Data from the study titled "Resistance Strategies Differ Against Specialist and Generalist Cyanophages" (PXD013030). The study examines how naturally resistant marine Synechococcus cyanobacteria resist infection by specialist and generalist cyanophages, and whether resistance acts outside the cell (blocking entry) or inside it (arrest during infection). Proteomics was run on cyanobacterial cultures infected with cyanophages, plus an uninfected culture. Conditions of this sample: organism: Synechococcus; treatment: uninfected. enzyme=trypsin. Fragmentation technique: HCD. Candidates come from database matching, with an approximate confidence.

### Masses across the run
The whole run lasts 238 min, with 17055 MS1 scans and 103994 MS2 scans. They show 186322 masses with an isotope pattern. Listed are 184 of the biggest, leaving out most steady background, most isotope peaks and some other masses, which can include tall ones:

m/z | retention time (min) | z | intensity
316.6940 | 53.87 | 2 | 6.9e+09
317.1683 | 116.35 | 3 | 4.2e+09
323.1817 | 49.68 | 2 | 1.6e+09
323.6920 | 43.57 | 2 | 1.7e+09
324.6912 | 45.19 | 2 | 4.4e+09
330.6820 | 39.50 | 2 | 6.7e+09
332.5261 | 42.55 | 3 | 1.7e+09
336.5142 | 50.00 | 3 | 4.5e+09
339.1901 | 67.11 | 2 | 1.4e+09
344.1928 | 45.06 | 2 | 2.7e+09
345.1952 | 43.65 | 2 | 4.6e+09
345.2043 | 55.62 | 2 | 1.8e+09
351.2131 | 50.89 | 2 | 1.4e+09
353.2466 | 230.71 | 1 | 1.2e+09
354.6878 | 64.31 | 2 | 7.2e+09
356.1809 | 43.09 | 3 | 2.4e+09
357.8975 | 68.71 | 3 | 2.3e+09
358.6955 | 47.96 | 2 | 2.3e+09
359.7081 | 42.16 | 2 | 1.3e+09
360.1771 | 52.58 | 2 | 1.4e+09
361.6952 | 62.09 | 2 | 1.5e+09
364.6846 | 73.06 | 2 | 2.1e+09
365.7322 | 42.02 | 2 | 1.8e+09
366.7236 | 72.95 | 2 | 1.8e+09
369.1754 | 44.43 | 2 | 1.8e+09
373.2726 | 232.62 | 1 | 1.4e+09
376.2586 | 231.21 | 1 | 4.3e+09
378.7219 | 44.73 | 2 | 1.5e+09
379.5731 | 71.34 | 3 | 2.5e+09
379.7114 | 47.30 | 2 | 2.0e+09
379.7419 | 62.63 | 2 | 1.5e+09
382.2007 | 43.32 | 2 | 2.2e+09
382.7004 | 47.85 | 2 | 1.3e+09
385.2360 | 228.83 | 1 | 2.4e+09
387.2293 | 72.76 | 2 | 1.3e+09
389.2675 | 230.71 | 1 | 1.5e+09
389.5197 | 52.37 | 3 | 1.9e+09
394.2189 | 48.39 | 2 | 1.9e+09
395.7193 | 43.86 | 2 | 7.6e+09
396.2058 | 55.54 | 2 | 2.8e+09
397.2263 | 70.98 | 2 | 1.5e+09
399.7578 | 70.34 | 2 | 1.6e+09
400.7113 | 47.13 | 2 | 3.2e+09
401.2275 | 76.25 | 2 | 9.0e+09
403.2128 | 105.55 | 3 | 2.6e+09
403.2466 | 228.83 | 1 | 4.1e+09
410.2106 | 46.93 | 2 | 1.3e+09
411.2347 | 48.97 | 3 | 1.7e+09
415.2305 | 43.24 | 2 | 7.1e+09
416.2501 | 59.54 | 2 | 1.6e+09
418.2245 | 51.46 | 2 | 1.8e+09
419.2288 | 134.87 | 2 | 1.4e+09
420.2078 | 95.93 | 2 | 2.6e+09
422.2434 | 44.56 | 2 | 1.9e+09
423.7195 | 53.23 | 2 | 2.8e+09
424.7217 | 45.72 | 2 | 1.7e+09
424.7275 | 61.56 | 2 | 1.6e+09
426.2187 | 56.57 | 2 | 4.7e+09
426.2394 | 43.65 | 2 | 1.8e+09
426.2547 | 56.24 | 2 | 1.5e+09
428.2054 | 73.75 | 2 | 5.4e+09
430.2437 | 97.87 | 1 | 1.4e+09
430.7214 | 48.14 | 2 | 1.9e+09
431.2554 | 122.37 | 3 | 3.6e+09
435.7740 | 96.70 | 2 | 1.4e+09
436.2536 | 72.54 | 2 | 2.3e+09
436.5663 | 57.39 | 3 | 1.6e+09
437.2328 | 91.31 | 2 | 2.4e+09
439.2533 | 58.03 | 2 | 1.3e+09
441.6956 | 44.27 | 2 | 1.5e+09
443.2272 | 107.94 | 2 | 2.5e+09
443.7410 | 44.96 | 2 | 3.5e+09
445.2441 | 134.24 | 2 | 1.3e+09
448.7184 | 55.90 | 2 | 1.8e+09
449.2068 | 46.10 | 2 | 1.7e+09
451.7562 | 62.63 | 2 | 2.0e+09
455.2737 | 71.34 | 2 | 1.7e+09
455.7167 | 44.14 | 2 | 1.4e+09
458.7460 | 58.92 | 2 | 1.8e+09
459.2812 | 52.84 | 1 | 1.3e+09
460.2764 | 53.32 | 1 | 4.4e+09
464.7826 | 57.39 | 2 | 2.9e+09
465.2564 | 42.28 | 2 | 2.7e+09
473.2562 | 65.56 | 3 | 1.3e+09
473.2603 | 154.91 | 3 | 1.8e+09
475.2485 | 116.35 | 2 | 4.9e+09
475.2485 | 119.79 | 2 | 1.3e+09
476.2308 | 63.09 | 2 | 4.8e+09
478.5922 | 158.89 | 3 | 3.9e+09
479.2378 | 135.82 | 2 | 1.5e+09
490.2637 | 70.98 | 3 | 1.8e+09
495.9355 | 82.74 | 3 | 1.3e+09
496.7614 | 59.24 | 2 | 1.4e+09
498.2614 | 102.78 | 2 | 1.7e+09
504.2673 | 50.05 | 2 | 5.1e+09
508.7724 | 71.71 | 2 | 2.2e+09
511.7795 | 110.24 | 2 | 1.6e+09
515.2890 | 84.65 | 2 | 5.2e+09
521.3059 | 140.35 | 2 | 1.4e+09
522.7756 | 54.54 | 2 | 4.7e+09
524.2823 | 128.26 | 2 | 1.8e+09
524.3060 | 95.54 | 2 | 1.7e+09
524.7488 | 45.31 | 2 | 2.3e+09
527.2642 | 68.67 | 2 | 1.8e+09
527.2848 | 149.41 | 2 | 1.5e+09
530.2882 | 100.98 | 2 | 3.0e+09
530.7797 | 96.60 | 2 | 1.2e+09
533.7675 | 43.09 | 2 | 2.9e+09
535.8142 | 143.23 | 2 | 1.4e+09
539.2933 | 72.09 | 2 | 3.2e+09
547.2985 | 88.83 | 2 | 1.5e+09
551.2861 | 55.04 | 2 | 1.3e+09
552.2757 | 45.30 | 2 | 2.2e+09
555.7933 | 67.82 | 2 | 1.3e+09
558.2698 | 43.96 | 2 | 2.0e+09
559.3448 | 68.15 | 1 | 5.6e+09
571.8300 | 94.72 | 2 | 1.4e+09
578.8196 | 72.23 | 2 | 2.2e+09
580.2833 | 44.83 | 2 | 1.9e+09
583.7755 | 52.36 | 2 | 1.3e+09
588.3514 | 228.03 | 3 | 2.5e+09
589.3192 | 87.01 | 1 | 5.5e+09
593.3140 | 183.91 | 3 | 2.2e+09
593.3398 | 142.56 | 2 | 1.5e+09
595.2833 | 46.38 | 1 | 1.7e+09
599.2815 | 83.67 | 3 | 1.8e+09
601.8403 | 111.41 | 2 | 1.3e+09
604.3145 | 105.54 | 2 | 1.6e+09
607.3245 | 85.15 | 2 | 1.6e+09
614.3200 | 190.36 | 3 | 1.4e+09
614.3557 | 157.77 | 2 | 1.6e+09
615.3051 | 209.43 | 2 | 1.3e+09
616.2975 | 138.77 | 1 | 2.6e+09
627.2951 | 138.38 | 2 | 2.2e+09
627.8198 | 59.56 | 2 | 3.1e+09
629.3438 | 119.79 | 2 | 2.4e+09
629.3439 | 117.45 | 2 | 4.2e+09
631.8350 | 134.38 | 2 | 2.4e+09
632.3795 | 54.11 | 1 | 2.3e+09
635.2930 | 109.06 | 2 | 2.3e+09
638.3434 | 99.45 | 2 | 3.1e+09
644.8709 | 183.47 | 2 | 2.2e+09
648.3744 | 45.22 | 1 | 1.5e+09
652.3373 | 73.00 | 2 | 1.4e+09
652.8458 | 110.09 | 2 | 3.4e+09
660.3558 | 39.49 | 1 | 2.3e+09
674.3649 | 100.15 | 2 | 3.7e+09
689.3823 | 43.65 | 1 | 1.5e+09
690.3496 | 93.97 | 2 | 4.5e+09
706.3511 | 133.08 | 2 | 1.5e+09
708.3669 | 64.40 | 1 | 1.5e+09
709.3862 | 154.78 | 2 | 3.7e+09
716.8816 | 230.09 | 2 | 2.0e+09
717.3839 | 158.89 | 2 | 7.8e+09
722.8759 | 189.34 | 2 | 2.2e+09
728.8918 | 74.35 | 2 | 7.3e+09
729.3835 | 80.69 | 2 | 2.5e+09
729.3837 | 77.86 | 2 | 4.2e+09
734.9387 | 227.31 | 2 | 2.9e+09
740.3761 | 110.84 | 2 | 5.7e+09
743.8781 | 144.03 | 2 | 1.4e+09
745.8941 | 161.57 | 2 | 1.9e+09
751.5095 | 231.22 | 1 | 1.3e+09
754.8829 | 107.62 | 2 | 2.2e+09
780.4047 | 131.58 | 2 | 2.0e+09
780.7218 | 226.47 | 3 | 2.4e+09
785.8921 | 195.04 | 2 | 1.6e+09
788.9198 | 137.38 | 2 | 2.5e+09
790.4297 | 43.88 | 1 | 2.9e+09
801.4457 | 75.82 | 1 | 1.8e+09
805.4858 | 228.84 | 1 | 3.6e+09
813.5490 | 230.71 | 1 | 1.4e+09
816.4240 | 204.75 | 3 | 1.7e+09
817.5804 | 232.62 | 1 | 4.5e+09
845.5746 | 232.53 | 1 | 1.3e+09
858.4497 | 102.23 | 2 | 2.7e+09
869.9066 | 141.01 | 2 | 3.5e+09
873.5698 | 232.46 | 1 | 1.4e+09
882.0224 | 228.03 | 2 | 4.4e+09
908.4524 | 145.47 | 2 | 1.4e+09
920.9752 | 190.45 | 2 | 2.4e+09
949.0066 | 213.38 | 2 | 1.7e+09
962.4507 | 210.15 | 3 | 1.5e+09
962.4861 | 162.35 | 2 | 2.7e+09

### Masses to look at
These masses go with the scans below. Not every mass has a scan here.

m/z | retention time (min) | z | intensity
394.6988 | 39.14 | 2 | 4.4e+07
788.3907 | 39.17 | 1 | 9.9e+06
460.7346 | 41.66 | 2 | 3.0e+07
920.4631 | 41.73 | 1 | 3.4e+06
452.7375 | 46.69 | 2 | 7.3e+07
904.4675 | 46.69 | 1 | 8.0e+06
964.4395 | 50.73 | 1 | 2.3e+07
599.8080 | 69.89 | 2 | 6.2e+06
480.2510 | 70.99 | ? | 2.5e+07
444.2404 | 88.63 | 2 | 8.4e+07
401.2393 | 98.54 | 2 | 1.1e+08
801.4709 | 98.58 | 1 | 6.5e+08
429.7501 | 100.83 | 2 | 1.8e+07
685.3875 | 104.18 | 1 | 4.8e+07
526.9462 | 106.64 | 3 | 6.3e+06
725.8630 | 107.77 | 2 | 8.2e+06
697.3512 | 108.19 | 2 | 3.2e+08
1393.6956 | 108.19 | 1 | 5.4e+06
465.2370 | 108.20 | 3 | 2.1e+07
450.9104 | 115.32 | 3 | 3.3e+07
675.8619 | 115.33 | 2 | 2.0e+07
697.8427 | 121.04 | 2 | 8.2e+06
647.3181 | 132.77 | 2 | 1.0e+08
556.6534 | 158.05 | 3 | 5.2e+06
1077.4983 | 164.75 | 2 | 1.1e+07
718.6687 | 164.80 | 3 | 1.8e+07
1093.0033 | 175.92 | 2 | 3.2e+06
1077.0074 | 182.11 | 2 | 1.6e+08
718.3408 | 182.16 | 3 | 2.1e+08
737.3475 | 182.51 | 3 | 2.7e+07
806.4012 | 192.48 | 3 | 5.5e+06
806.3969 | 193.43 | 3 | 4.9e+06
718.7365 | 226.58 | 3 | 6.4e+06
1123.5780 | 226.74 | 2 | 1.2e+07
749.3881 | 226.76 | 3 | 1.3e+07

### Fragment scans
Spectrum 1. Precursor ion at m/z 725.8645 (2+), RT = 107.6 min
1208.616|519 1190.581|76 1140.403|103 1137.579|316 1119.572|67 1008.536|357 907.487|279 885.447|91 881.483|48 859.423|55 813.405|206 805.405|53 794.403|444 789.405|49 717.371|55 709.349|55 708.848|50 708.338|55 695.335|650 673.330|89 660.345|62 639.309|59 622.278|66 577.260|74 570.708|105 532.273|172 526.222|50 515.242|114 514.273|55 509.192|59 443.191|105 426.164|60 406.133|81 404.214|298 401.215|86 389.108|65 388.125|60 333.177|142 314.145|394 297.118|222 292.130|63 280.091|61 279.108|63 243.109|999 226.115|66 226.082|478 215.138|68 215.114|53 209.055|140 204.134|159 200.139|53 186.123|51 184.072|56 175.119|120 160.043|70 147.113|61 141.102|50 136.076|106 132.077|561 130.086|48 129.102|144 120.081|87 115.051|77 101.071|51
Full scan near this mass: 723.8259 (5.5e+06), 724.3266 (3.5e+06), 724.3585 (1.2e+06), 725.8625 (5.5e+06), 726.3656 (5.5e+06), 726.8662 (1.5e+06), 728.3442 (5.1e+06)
Putative peptide: NQAETLVYQAE[Carbamidomethyl]K
Confidence in the match: 0.70
Ions assigned:
ion	m/z
y1	147.113
y2	333.177
y3	404.214
y4	532.273
y5	695.335
y6	794.403
y7	907.487
y8	1008.536
y9	1137.579
y10	1208.616
b2	243.109
b3	314.145
b4	443.191
y1-H2O	129.102
y1-NH3	130.086
y4-NH3	515.242
y9-H2O	1119.572
b2-NH3	226.082
b3-NH3	297.118
b4-NH3	426.164
b5-H2O	526.222
b6-H2O	639.309
a2	215.114
internal TL	215.138
internal YQ	292.130
imm(Q)	101.071
imm(Y)	136.076

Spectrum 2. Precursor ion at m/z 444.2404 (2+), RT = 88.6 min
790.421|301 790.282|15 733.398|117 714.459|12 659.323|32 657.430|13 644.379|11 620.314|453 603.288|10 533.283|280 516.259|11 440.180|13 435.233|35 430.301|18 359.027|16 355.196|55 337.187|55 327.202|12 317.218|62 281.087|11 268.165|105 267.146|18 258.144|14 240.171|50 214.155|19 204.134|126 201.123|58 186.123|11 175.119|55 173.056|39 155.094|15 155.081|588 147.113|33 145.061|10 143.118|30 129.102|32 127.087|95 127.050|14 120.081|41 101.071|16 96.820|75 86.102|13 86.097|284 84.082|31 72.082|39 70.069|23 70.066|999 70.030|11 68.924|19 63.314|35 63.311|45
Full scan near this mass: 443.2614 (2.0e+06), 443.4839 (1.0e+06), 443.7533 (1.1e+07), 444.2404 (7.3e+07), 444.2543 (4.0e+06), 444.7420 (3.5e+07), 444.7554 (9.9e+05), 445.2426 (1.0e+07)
Putative peptide: PGISPNFR
Confidence in the match: 0.75
Ions assigned:
ion	m/z
y1	175.119
y4	533.283
y4++	267.146
y5	620.314
y6	733.398
y7	790.421
b2	155.081
b3	268.165
b4	355.196
y4-NH3	516.259
y5-NH3	603.288
b4-H2O	337.187
a2	127.087
a3	240.171
a4	327.202
parent-H2O++	435.233
internal IS	201.123
internal GIS	258.144
imm(P)	70.066
imm(L/I)	86.097
imm(F)	120.081

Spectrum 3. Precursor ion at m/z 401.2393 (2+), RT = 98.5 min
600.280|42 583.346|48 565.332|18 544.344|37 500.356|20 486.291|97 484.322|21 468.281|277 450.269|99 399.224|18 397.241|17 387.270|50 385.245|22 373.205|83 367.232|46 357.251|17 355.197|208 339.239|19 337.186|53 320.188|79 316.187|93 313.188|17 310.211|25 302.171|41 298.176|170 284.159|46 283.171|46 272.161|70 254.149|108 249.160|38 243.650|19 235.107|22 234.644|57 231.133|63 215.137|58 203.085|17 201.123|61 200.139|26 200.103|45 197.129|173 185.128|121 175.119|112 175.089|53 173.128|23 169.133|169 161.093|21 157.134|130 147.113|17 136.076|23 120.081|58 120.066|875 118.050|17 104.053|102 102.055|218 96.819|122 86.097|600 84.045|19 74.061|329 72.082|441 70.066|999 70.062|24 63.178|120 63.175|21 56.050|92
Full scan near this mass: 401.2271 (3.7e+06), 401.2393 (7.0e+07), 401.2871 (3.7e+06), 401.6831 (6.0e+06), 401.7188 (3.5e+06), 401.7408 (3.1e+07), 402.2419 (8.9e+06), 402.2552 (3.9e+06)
Putative peptide: IASITPVT
Confidence in the match: 0.99
Ions assigned:
ion	m/z
y1	120.066
y3	316.187
b2	185.128
b3	272.161
b4	385.245
b5	486.291
b6	583.346
y1-H2O	102.055
y2-H2O	201.123
y3-H2O	298.176
y4-H2O	399.224
b3-H2O	254.149
b4-H2O	367.232
b5-H2O	468.281
b6-H2O	565.332
a2	157.134
a4	357.251
internal PV-CO	169.133
internal PV	197.129
internal IT	215.137
internal SIT-H2O	284.159
internal SIT	302.171
imm(P)	70.066
imm(V)	72.082
imm(T)	74.061
imm(L/I)	86.097

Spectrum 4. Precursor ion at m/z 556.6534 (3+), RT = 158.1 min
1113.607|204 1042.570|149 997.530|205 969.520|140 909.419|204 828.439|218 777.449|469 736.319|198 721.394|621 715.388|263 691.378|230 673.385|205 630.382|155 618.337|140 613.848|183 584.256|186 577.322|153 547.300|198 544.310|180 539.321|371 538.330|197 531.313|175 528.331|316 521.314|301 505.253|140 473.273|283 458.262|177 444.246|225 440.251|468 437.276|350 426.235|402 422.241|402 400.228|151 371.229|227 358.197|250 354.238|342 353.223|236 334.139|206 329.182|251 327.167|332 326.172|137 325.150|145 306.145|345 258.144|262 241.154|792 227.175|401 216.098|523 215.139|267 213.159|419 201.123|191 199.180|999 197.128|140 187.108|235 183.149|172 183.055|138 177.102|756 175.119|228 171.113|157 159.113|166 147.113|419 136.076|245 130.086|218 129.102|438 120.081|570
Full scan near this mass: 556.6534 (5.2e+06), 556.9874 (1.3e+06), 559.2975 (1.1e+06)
Putative peptide: LLSQIATLHFAPTQK
Confidence in the match: 0.99
Ions assigned:
ion	m/z
y1	147.113
y4	473.273
y5	544.310
y6	691.378
y7	828.439
y9	1042.570
y10	1113.607
y11++	613.848
y13++	721.394
b2	227.175
y1-H2O	129.102
y1-NH3	130.086
y2-NH3	258.144
a2	199.180
internal PTQ	327.167
internal LSQ	329.182
imm(F)	120.081

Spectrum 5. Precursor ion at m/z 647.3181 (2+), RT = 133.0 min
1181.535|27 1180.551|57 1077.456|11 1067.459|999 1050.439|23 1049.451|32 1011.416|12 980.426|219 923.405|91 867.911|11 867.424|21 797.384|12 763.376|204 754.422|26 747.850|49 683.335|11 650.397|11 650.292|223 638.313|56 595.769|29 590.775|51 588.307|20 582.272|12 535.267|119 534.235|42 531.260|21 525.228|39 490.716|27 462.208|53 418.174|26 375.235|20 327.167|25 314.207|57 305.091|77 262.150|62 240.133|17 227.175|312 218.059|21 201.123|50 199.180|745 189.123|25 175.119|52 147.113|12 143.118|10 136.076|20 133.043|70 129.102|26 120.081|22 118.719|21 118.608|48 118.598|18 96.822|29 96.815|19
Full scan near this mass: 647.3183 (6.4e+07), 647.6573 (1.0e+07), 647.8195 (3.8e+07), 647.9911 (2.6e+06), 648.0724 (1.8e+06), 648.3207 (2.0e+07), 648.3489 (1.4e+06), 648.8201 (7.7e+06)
Putative peptide: LLSGC[Carbamidomethyl]LDC[Carbamidomethyl]LSR
Confidence in the match: 0.99
Ions assigned:
ion	m/z
y1	175.119
y2	262.150
y3	375.235
y4	535.267
y5	650.292
y6	763.376
y7	923.405
y7++	462.208
y8	980.426
y8++	490.716
y9	1067.459
y9++	534.235
y10	1180.551
y10++	590.775
b2	227.175
b3	314.207
b5	531.260
y9-H2O	1049.451
y9-NH3	1050.439
y9-H2O++	525.228
a2	199.180
parent-H2O++	638.313
internal LS	201.123
internal GC[Carbamidomethyl]	218.059
internal SGC[Carbamidomethyl]	305.091
internal LSGC[Carbamidomethyl]	418.174
imm(C(cam))	133.043

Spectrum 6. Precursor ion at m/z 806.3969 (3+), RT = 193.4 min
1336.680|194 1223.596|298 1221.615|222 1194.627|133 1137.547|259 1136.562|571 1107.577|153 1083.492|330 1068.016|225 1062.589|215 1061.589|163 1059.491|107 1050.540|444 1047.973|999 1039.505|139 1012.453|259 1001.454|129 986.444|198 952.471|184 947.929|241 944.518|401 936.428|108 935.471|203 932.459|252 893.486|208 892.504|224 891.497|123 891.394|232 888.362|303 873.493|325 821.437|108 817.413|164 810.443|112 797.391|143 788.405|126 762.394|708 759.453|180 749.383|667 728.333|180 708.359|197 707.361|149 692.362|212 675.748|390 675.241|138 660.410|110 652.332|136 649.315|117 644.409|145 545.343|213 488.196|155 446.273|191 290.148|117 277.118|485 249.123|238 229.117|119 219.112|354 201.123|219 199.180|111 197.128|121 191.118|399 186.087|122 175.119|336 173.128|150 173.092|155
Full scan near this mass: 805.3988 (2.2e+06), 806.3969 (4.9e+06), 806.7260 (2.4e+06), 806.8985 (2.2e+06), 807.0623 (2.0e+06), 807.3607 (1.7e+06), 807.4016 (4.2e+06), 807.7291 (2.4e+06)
Putative peptide: TASAASTNYSLQNYANDVVATVR at M+1
Confidence in the match: 0.90
Ions assigned:
ion	m/z
y1	175.119
y4	446.273
y5	545.343
y6	644.409
y9	944.518
y10	1107.577
y11	1221.615
b2	173.092

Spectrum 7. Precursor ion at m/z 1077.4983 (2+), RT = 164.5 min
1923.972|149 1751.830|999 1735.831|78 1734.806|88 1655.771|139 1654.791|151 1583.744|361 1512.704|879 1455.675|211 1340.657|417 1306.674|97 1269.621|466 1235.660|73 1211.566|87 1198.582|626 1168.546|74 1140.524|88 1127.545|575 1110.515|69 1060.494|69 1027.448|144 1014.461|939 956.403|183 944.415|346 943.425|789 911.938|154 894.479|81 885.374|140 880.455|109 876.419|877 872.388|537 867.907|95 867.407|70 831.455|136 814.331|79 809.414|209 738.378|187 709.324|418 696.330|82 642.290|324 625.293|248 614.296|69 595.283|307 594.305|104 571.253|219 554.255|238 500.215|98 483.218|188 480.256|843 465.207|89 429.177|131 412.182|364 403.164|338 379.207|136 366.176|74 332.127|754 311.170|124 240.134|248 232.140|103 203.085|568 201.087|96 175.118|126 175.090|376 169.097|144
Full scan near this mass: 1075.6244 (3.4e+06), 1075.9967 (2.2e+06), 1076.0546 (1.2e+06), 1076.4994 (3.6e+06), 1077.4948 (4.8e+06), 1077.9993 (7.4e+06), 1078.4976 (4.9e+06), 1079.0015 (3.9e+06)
Putative peptide: AMEAPAAGDAAALAAYNN[Deamidated]TFGR
Confidence in the match: 0.95
Ions assigned:
ion	m/z
y1	175.118
y2	232.140
y3	379.207
y4	480.256
y5	595.283
y6	709.324
y7	872.388
y8	943.425
y9	1014.461
y10	1127.545
y11	1198.582
y12	1269.621
y13	1340.657
y14	1455.675
y15	1512.704
y16	1583.744
y17	1654.791
y18	1751.830
y18++	876.419
y19++	911.938
b2	203.085
b3	332.127
b4	403.164
b5	500.215
b6	571.253
b7	642.290
b9	814.331
b10	885.374
b11	956.403
b12	1027.448
b13	1140.524
b14	1211.566
y10-NH3	1110.515
y18-NH3	1734.806
y18-H2O++	867.407
y18-NH3++	867.907
a2	175.090
a7	614.296
internal AP	169.097
internal EA	201.087
internal APA	240.134
internal APAA	311.170
internal PAAGD	412.182
internal MEAP	429.177
internal PAAGDA	483.218

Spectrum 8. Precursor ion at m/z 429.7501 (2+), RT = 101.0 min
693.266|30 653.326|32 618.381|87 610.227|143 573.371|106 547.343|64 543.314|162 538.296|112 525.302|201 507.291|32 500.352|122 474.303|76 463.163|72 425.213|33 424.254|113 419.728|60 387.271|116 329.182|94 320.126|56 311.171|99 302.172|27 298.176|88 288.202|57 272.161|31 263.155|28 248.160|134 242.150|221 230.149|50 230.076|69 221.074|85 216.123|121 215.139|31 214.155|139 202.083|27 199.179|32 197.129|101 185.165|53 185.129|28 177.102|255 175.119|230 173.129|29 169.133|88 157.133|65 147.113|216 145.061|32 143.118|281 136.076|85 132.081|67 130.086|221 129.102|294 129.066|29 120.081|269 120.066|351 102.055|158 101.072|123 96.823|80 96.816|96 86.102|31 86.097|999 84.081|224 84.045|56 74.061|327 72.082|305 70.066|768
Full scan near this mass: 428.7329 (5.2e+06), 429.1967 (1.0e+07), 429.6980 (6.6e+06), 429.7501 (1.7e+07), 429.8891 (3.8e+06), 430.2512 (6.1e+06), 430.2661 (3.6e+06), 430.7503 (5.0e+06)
Putative peptide: [Carbamidomethyl]-IASITPVT
Confidence in the match: 0.30
Ions assigned:
ion	m/z
y1	120.066
b2	242.150
b3	329.182
b5	543.314
y1-H2O	102.055
y3-H2O	298.176
b3-H2O	311.171
b4-H2O	424.254
b5-H2O	525.302
a1	143.118
a2	214.155
internal PV-CO	169.133
internal PV	197.129
internal IT	215.139
internal ASI	272.161
internal SIT	302.172
imm(P)	70.066
imm(V)	72.082
imm(T)	74.061
imm(L/I)	86.097

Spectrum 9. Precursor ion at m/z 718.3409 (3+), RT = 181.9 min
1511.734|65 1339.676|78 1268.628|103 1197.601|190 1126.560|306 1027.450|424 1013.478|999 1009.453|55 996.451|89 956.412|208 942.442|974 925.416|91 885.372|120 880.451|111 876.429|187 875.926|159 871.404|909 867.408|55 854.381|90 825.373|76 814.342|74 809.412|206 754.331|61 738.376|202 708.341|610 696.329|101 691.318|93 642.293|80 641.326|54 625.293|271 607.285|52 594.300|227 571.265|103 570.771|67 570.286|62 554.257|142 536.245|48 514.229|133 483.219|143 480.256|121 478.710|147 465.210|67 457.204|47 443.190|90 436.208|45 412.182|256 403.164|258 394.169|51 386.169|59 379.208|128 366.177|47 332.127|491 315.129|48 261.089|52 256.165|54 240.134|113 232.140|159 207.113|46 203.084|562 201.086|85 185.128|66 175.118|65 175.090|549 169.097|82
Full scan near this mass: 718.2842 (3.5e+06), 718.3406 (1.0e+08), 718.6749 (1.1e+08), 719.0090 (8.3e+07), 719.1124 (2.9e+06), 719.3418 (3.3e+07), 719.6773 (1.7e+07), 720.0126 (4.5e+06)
Compared with scan 7, this peptide measures about 0.98 Da lighter. The peaks in common include scan 7's b9, b10, b11, b12, y1, y2, y3 and y4. Moved by the same mass: that scan's y5 to 594.300, y6 to 708.341, y7 to 871.404, y8 to 942.442, y9 to 1013.478.
Putative peptide: AMEAPAAGDAAALAAYNNTFGR
Confidence in the match: 0.99
Ions assigned:
ion	m/z
y1	175.118
y2	232.140
y3	379.208
y4	480.256
y5	594.300
y6	708.341
y7	871.404
y7++	436.208
y8	942.442
y9	1013.478
y10	1126.560
y11	1197.601
y12	1268.628
y13	1339.676
y15	1511.734
y18++	875.926
b2	203.084
b3	332.127
b4	403.164
b7	642.293
b9	814.342
b10	885.372
b11	956.412
b12	1027.450
y6-NH3	691.318
y7-NH3	854.381
y8-NH3	925.416
y9-NH3	996.451
y18-NH3++	867.408
a2	175.090
internal AP	169.097
internal AL	185.128
internal EA	201.086
internal APA	240.134
internal AAL	256.165
internal ME	261.089
internal AAGD	315.129
internal PAAGD	412.182
internal PAAGDA	483.219
y18++ isotope	876.429

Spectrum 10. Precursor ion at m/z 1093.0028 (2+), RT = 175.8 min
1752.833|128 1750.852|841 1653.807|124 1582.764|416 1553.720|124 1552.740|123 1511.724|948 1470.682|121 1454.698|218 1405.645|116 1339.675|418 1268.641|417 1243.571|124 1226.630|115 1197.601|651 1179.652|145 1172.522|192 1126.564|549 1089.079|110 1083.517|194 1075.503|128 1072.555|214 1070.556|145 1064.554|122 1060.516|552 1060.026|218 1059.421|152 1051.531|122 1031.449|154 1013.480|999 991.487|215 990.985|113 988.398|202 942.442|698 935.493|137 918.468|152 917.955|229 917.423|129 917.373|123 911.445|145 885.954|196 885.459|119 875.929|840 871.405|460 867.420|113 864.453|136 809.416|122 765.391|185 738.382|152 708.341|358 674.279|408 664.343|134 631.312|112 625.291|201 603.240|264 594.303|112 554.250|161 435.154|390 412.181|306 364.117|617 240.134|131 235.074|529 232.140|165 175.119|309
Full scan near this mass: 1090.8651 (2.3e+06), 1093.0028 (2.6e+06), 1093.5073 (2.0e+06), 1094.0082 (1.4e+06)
Compared with scan 9, the neutral mass is about 31.99 Da heavier. Recurring here: that scan's y8, y9, y10, y11, y12, y13, y15 and y18++. Moved by the same mass: that scan's b2 to 235.074, b3 to 364.117, b4 to 435.154, b7 to 674.279, b10 to 917.373.
Putative peptide: AM[Dioxidation]EAPAAGDAAALAAYNNTFGR
Confidence in the match: 0.90
Ions assigned:
ion	m/z
y1	175.119
y2	232.140
y5	594.303
y6	708.341
y7	871.405
y8	942.442
y9	1013.480
y10	1126.564
y11	1197.601
y12	1268.641
y13	1339.675
y14	1454.698
y15	1511.724
y16	1582.764
y17	1653.807
y18	1750.852
y18++	875.929
y19++	911.445
b2	235.074
b3	364.117
b4	435.154
b6	603.240
b7	674.279
b10	917.373
b11	988.398
b13	1172.522
b14	1243.571
y18-NH3++	867.420
internal APA	240.134
internal PAAGD	412.181

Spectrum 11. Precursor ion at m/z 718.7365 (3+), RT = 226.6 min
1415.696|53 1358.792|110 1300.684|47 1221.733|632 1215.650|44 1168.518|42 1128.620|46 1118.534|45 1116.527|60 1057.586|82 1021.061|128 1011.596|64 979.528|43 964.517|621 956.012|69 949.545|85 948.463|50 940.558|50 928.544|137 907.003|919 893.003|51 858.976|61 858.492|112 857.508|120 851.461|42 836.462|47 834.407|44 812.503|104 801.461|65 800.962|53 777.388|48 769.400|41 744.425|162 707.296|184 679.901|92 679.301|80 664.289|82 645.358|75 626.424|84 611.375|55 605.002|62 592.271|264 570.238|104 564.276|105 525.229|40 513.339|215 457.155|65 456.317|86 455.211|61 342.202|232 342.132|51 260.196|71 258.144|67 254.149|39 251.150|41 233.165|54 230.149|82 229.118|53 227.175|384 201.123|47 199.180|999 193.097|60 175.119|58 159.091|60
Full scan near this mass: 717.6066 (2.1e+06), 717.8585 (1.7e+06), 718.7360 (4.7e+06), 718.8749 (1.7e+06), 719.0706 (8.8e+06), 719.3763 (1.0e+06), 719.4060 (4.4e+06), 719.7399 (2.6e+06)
Putative peptide: LLDPDELHPLAQWLGPVLK
Confidence in the match: 0.99
Ions assigned:
ion	m/z
y2	260.196
y4	456.317
y5	513.339
y6	626.424
y7	812.503
y8	940.558
y9	1011.596
y11	1221.733
y11++	611.375
y12	1358.792
y12++	679.901
y14++	800.962
y16++	907.003
y16+++	605.002
y17++	964.517
y18++	1021.061
b2	227.175
b3	342.202
a2	199.180
internal LD-CO	201.123
internal LD	229.118
internal LH	251.150
internal GPV	254.149
internal PDEL	455.211
internal DPDE	457.155
internal PDELH	592.271
imm(W)	159.091
y14++ isotope	801.461

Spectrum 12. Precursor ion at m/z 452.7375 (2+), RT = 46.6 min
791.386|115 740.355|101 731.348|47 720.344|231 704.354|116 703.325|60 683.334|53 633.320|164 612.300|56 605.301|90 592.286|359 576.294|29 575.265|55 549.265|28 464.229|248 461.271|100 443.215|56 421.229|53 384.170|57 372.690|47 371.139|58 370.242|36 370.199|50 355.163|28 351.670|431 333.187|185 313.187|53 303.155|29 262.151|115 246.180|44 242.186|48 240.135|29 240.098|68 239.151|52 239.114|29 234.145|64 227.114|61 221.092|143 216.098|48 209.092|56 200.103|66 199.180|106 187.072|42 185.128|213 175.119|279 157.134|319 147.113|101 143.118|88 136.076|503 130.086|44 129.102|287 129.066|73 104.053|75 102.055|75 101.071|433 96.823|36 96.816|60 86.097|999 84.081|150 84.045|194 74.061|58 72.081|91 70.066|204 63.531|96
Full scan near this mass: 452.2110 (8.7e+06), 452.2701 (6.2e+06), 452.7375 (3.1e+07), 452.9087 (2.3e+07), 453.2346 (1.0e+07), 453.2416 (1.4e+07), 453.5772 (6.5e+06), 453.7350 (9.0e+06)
Putative peptide: LAQQMASR
Confidence in the match: 0.99
Ions assigned:
ion	m/z
y1	175.119
y2	262.151
y3	333.187
y4	464.229
y5	592.286
y6	720.344
y7	791.386
b2	185.128
b3	313.187
y5-NH3	575.265
y6-H2O++	351.670
a2	157.134
internal AQ	200.103
imm(Q-NH3)	84.045
imm(L/I)	86.097
imm(Q)	101.071
imm(M)	104.053

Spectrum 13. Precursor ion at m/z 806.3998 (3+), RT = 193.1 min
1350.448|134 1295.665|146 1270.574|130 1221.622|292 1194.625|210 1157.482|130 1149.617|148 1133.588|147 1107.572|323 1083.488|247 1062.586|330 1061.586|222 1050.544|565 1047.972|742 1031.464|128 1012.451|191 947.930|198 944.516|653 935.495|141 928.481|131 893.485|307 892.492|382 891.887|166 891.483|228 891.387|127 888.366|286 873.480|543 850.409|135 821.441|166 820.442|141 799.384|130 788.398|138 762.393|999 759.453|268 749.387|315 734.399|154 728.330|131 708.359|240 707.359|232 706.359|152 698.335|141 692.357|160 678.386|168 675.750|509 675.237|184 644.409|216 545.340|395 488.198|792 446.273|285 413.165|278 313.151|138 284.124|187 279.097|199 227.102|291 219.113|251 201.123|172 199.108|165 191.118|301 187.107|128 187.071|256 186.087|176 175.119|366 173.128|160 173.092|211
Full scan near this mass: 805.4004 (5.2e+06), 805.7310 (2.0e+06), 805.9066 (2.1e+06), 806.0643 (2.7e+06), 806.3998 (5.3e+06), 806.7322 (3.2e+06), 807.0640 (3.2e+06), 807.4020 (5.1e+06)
Putative peptide: TASAASTNYSLQNYANDVVATVR at M+1
Confidence in the match: 0.90
Ions assigned:
ion	m/z
y1	175.119
y4	446.273
y5	545.340
y6	644.409
y8	873.480
y9	944.516
y10	1107.572
y11	1221.622
b2	173.092
b4-H2O	313.151

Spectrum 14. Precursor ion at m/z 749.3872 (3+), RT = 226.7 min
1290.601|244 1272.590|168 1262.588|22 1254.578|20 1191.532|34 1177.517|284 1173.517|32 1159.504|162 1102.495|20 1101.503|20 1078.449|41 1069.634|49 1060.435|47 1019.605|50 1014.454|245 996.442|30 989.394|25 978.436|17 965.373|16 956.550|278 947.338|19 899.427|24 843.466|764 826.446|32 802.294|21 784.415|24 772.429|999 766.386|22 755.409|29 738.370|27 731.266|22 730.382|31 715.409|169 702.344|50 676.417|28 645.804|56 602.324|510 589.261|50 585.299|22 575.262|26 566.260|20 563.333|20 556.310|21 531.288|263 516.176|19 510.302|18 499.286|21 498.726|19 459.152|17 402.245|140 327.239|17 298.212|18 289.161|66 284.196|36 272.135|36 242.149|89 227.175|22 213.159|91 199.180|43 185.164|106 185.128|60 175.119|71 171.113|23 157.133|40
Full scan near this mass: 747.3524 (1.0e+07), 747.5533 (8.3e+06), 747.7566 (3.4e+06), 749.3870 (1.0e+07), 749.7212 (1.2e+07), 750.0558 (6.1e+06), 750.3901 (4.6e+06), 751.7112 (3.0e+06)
Putative peptide: LVAGGTGPMDDYLIAGLAEINR
Confidence in the match: 0.99
Ions assigned:
ion	m/z
y1	175.119
y2	289.161
y3	402.245
y4	531.288
y5	602.324
y6	715.409
y7	772.429
y8	843.466
y9	956.550
y10	1069.634
b2	213.159
b3	284.196
b6	499.286
b7	556.310
b10	899.427
b11	1014.454
b12	1177.517
b13	1290.601
y2-NH3	272.135
y5-NH3	585.299
y7-NH3	755.409
y8-NH3	826.446
b9-H2O	766.386
b11-H2O	996.442
b12-H2O	1159.504
b13-H2O	1272.590
a2	185.164
internal IA-CO	157.133
internal VA	171.113
internal IA	185.128
internal LI-CO	199.180
internal LI	227.175
internal IAG	242.149
internal LIA	298.212
internal PMDD	459.152

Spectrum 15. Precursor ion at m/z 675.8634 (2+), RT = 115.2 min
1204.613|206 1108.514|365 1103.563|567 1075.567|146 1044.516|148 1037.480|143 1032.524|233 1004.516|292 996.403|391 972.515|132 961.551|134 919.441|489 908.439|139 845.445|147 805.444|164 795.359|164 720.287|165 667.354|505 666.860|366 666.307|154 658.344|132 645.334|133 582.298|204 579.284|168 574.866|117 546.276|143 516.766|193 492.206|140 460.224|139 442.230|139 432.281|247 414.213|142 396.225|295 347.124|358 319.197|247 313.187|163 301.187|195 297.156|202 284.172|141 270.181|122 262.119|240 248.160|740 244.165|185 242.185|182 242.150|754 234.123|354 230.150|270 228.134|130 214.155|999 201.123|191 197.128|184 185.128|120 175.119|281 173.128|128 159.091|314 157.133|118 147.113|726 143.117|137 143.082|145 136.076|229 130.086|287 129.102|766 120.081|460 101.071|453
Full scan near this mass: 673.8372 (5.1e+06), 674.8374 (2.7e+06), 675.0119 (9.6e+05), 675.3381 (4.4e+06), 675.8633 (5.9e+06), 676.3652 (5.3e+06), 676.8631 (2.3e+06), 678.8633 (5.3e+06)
Putative peptide: NFQRPFELATK
Confidence in the match: 0.99
Ions assigned:
ion	m/z
y1	147.113
y2	248.160
y3	319.197
y4	432.281
y7	805.444
y8	961.551
b2	262.119
b4	546.276
b7	919.441
b7++	460.224
b8	1032.524
b8++	516.766
b9	1103.563
b10	1204.613
y1-H2O	129.102
y1-NH3	130.086
y2-H2O	230.150
y3-H2O	301.187
a2	234.123
a9	1075.567
parent-H2O++	666.860
parent-NH3++	667.354
internal LA-CO	157.133
internal LA	185.128
imm(Q)	101.071
imm(F)	120.081

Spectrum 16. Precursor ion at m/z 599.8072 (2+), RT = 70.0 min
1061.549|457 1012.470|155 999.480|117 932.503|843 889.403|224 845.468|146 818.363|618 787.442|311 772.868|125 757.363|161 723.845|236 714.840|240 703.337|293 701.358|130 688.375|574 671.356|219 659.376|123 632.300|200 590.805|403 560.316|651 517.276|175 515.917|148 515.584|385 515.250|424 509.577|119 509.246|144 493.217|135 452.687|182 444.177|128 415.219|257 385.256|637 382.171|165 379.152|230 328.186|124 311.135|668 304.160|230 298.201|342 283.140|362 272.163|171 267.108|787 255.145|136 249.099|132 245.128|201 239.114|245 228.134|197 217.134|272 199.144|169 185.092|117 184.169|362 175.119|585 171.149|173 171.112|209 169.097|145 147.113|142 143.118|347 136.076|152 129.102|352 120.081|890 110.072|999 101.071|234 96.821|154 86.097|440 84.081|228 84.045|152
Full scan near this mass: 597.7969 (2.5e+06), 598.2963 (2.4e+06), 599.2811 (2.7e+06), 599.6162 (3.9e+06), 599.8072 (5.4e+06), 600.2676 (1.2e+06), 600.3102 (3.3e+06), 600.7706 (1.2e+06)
Putative peptide: HESSVLLEER
Confidence in the match: 0.99
Ions assigned:
ion	m/z
y1	175.119
y2	304.160
y5	659.376
y7	845.468
y8	932.503
y9	1061.549
b2	267.108
b2-H2O	249.099
a2	239.114
parent-H2O++	590.805
imm(E-H2O)	84.045
imm(L/I)	86.097
imm(H)	110.072

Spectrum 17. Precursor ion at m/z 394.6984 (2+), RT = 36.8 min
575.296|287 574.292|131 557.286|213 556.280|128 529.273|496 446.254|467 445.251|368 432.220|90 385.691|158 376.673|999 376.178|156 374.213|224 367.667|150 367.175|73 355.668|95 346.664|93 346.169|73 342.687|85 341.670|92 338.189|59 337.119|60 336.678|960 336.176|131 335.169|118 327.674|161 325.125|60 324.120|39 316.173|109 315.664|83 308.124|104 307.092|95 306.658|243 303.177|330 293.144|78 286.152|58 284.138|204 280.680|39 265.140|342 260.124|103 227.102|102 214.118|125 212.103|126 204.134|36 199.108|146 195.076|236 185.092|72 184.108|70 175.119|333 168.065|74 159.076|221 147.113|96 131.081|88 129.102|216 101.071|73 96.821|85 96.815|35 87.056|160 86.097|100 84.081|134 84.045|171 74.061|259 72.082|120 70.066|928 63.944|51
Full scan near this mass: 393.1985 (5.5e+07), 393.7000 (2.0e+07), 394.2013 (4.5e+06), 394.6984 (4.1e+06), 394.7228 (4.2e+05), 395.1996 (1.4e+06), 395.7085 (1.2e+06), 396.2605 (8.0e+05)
Putative peptide: TGTPEQR
Confidence in the match: 0.99
Ions assigned:
ion	m/z
y1	175.119
y2	303.177
y3	432.220
y4	529.273
y4++	265.140
y5++	315.664
b2	159.076
b3	260.124
y2-NH3	286.152
y5-H2O++	306.658
y6-H2O++	335.169
a1	74.061
a2	131.081
parent-H2O++	385.691
imm(P)	70.066
imm(E-H2O)	84.045
imm(Q)	101.071

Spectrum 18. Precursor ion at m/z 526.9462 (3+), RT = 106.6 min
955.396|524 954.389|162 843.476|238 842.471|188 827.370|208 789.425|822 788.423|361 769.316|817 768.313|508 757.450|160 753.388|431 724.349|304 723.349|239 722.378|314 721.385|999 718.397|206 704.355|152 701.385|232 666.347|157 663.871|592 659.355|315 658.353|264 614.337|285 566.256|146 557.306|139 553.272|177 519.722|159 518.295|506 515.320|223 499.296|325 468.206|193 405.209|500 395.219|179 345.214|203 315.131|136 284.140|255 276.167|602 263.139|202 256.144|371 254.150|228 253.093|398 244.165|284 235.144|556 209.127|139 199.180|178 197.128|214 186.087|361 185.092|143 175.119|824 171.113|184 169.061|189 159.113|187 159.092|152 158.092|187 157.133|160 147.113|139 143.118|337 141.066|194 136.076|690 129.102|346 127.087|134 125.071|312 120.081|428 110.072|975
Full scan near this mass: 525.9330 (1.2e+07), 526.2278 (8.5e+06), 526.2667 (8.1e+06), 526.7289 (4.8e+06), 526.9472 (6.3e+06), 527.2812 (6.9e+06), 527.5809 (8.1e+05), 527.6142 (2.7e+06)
Putative peptide: HDVTEPIRLEVDR
Confidence in the match: 0.90
Ions assigned:
ion	m/z
y1	175.119
y8++	499.296
y10++	614.337
y11++	663.871
y12++	721.385
b2	253.093
y1-NH3	158.092
imm(H)	110.072

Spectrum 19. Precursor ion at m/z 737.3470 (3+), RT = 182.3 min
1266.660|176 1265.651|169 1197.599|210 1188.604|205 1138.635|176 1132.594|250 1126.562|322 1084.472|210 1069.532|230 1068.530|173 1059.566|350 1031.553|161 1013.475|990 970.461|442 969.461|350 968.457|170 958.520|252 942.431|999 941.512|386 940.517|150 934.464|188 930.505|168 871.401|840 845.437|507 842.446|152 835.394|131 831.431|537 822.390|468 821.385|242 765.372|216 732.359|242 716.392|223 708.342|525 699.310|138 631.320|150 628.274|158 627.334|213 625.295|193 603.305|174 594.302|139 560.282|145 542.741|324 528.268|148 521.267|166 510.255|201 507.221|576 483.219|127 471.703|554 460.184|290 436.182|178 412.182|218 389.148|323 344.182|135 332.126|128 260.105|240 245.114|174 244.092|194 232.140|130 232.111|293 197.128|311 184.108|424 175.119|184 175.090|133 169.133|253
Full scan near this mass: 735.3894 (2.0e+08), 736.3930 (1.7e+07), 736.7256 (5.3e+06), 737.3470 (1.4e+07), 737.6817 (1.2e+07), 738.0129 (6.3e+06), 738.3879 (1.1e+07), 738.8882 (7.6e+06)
Putative peptide: [Carbamidomethyl]-AMEAPAAGDAAALAAYNNTFGR
Confidence in the match: 0.40
Other contenders: AM[Carbamidomethyl]EAPAAGDAAALAAYNNTFGR 0.25
These differ only in where the modification sits.
Ions assigned (best match):
ion	m/z
y1	175.119
y2	232.140
y5	594.302
y6	708.342
y7	871.401
y8	942.431
y9	1013.475
y10	1126.562
y11	1197.599
b2	260.105
b3	389.148
b4	460.184
b6	628.274
b7	699.310
b12	1084.472
a2	232.111
internal AGD	244.092
internal MEA	332.126
internal PAAGD	412.182
internal PAAGDA	483.219

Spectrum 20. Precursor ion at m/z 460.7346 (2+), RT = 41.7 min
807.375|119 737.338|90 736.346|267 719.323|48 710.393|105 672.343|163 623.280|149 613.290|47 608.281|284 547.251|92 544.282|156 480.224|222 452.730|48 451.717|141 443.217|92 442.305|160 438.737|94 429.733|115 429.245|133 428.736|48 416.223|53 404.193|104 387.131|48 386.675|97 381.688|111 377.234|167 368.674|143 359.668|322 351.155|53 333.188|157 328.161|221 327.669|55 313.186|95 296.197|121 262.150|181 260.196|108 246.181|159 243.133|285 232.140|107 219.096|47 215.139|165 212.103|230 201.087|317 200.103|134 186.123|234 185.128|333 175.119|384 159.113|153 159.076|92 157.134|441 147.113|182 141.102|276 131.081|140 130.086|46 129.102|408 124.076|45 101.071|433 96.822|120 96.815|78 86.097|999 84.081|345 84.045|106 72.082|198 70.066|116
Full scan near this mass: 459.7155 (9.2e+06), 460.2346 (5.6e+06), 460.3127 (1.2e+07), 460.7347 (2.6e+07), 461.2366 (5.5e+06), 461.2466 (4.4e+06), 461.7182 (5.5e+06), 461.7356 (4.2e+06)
Compared with scan 12, this peptide measures about 15.99 Da heavier. Shared peaks include scan 12's b2, b3, y1, y2 and y3. Moved by the same mass: scan 12's y4 to 480.224, y5 to 608.281, y6 to 736.346, y7 to 807.375.
Putative peptide: LAQQM[Oxidation]ASR
Confidence in the match: 0.99
Ions assigned:
ion	m/z
y1	175.119
y2	262.150
y3	333.188
y4	480.224
y5	608.281
y6	736.346
y6++	368.674
y7	807.375
y7++	404.193
b2	185.128
b3	313.186
y4-CH4SO	416.223
y5-CH4SO	544.282
y6-CH4SO	672.343
y6-NH3	719.323
y6-H2O++	359.668
a2	157.134
parent-CH4SO++	428.736
internal AQQ	328.161
imm(Q-NH3)	84.045
imm(L/I)	86.097
imm(Q)	101.071

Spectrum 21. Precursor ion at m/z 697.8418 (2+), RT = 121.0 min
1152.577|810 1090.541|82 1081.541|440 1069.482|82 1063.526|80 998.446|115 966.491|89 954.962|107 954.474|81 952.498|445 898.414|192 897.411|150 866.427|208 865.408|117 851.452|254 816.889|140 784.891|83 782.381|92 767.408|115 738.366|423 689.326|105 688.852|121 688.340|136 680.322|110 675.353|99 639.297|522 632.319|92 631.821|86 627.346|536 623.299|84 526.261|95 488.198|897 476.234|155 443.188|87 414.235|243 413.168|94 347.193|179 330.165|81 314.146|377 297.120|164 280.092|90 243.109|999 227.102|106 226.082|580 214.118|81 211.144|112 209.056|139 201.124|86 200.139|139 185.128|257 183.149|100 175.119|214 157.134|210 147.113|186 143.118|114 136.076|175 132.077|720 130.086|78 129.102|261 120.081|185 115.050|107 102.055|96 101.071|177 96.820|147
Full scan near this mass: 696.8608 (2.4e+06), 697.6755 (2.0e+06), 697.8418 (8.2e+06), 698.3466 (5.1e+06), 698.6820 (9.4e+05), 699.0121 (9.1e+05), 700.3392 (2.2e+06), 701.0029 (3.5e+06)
Putative peptide: NQAETLVYQ[Deamidated]AEK
Confidence in the match: 0.99
Ions assigned:
ion	m/z
y1	147.113
y3	347.193
y4	476.234
y5	639.297
y6	738.366
y7	851.452
y8	952.498
y9	1081.541
y10	1152.577
b2	243.109
b3	314.146
b4	443.188
y1-H2O	129.102
y1-NH3	130.086
y3-NH3	330.165
y9-H2O	1063.526
y11-H2O++	631.821
b2-NH3	226.082
b3-NH3	297.120
parent-NH3++	689.326
imm(Q)	101.071
imm(E)	102.055
imm(Y)	136.076
y11-H2O++ isotope	632.319

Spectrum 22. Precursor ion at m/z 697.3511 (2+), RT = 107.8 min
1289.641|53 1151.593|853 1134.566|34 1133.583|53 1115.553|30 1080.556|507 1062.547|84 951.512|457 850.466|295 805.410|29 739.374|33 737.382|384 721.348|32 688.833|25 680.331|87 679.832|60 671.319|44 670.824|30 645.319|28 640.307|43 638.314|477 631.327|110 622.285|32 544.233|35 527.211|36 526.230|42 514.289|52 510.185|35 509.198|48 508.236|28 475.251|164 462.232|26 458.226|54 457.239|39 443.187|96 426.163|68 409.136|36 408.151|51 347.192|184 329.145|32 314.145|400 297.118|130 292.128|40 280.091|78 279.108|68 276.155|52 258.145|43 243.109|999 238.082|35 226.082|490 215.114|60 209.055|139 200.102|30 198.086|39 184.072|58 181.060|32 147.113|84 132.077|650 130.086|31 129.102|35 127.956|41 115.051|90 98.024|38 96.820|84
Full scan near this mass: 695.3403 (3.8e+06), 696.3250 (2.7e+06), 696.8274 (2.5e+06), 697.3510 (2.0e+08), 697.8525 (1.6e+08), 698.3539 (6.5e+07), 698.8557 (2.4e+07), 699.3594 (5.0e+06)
Against scan 21, the neutral mass is about 0.98 Da lighter. Recurring here: that scan's b2, b3, b4, y1 and y3. Moved by the same mass: scan 21's y4 to 475.251, y5 to 638.314, y6 to 737.382, y7 to 850.466, y8 to 951.512.
Putative peptide: NQAETLVYQAEK
Confidence in the match: 0.99
Ions assigned:
ion	m/z
y1	147.113
y2	276.155
y3	347.192
y4	475.251
y5	638.314
y6	737.382
y7	850.466
y8	951.512
y9	1080.556
y10	1151.593
b2	243.109
b3	314.145
b4	443.187
b5	544.233
y1-H2O	129.102
y1-NH3	130.086
y2-H2O	258.145
y4-H2O	457.239
y4-NH3	458.226
y9-H2O	1062.547
y10-H2O	1133.583
y10-NH3	1134.566
y11-H2O++	631.327
b2-NH3	226.082
b3-NH3	297.118
b4-NH3	426.163
b5-H2O	526.230
b5-NH3	527.211
a2	215.114
parent-NH3++	688.833
internal QA	200.102
internal YQ	292.128
internal QAE	329.145
internal VYQA	462.232

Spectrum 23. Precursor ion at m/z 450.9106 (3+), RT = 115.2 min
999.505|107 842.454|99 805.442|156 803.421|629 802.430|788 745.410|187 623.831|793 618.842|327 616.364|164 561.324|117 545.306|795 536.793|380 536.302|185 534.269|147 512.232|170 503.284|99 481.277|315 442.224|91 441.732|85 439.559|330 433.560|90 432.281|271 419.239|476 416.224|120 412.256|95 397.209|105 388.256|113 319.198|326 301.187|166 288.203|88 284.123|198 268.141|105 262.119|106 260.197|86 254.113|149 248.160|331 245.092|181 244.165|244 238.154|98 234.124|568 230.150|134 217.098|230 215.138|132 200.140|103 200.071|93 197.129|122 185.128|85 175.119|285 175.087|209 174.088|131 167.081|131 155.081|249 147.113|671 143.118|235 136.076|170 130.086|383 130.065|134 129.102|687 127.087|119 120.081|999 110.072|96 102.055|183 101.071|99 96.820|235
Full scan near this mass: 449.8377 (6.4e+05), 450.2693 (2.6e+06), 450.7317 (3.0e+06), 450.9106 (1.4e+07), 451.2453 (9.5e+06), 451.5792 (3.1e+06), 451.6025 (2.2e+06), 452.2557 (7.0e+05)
Same neutral mass as scan 15, in a different charge state and at about the same time. Shared peaks include scan 15's b2, y1, y2, y3, y4 and y7.
Putative peptide: NFQRPFELATK
Confidence in the match: 0.99
Ions assigned:
ion	m/z
y1	147.113
y2	248.160
y3	319.198
y4	432.281
y5	561.324
y7	805.442
y8++	481.277
y9++	545.306
y10++	618.842
b2	262.119
y1-H2O	129.102
y1-NH3	130.086
y2-H2O	230.150
y3-H2O	301.187
y9-H2O++	536.302
y9-NH3++	536.793
b2-NH3	245.092
a2	234.124
internal LA	185.128
imm(Q)	101.071
imm(E)	102.055
imm(F)	120.081

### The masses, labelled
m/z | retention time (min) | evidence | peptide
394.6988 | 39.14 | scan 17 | TGTPEQR
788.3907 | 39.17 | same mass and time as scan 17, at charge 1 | TGTPEQR
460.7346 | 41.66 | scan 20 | LAQQM[Oxidation]ASR
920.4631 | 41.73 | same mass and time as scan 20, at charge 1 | LAQQM[Oxidation]ASR
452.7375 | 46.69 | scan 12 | LAQQMASR
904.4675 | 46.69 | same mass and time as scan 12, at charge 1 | LAQQMASR
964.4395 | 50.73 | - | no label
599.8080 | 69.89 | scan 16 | HESSVLLEER
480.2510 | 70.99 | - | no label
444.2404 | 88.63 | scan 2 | PGISPNFR (uncertain)
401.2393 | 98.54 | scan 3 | IASITPVT
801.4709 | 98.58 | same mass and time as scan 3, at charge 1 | IASITPVT
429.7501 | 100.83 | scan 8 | [Carbamidomethyl]-IASITPVT (only a guess)
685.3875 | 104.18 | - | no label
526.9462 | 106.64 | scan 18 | HDVTEPIRLEVDR
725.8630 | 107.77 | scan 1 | NQAETLVYQAE[Carbamidomethyl]K (uncertain)
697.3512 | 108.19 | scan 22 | NQAETLVYQAEK
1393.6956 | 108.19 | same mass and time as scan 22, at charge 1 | NQAETLVYQAEK
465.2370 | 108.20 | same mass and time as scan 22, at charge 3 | NQAETLVYQAEK
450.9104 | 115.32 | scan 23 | NFQRPFELATK
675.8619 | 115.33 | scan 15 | NFQRPFELATK
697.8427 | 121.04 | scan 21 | NQAETLVYQ[Deamidated]AEK
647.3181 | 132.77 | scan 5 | LLSGC[Carbamidomethyl]LDC[Carbamidomethyl]LSR
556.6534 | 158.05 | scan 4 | LLSQIATLHFAPTQK
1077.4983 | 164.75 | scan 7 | AMEAPAAGDAAALAAYNN[Deamidated]TFGR
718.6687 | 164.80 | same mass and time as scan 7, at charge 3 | AMEAPAAGDAAALAAYNN[Deamidated]TFGR
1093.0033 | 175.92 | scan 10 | AM[Dioxidation]EAPAAGDAAALAAYNNTFGR
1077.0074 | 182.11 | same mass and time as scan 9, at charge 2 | AMEAPAAGDAAALAAYNNTFGR
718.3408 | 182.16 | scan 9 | AMEAPAAGDAAALAAYNNTFGR
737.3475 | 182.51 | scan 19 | [Carbamidomethyl]-AMEAPAAGDAAALAAYNNTFGR (only a guess)
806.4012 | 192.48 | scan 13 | TASAASTNYSLQNYANDVVATVR at M+1
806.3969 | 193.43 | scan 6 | TASAASTNYSLQNYANDVVATVR at M+1
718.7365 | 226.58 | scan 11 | LLDPDELHPLAQWLGPVLK
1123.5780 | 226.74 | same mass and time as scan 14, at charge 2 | LVAGGTGPMDDYLIAGLAEINR
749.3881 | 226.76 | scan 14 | LVAGGTGPMDDYLIAGLAEINR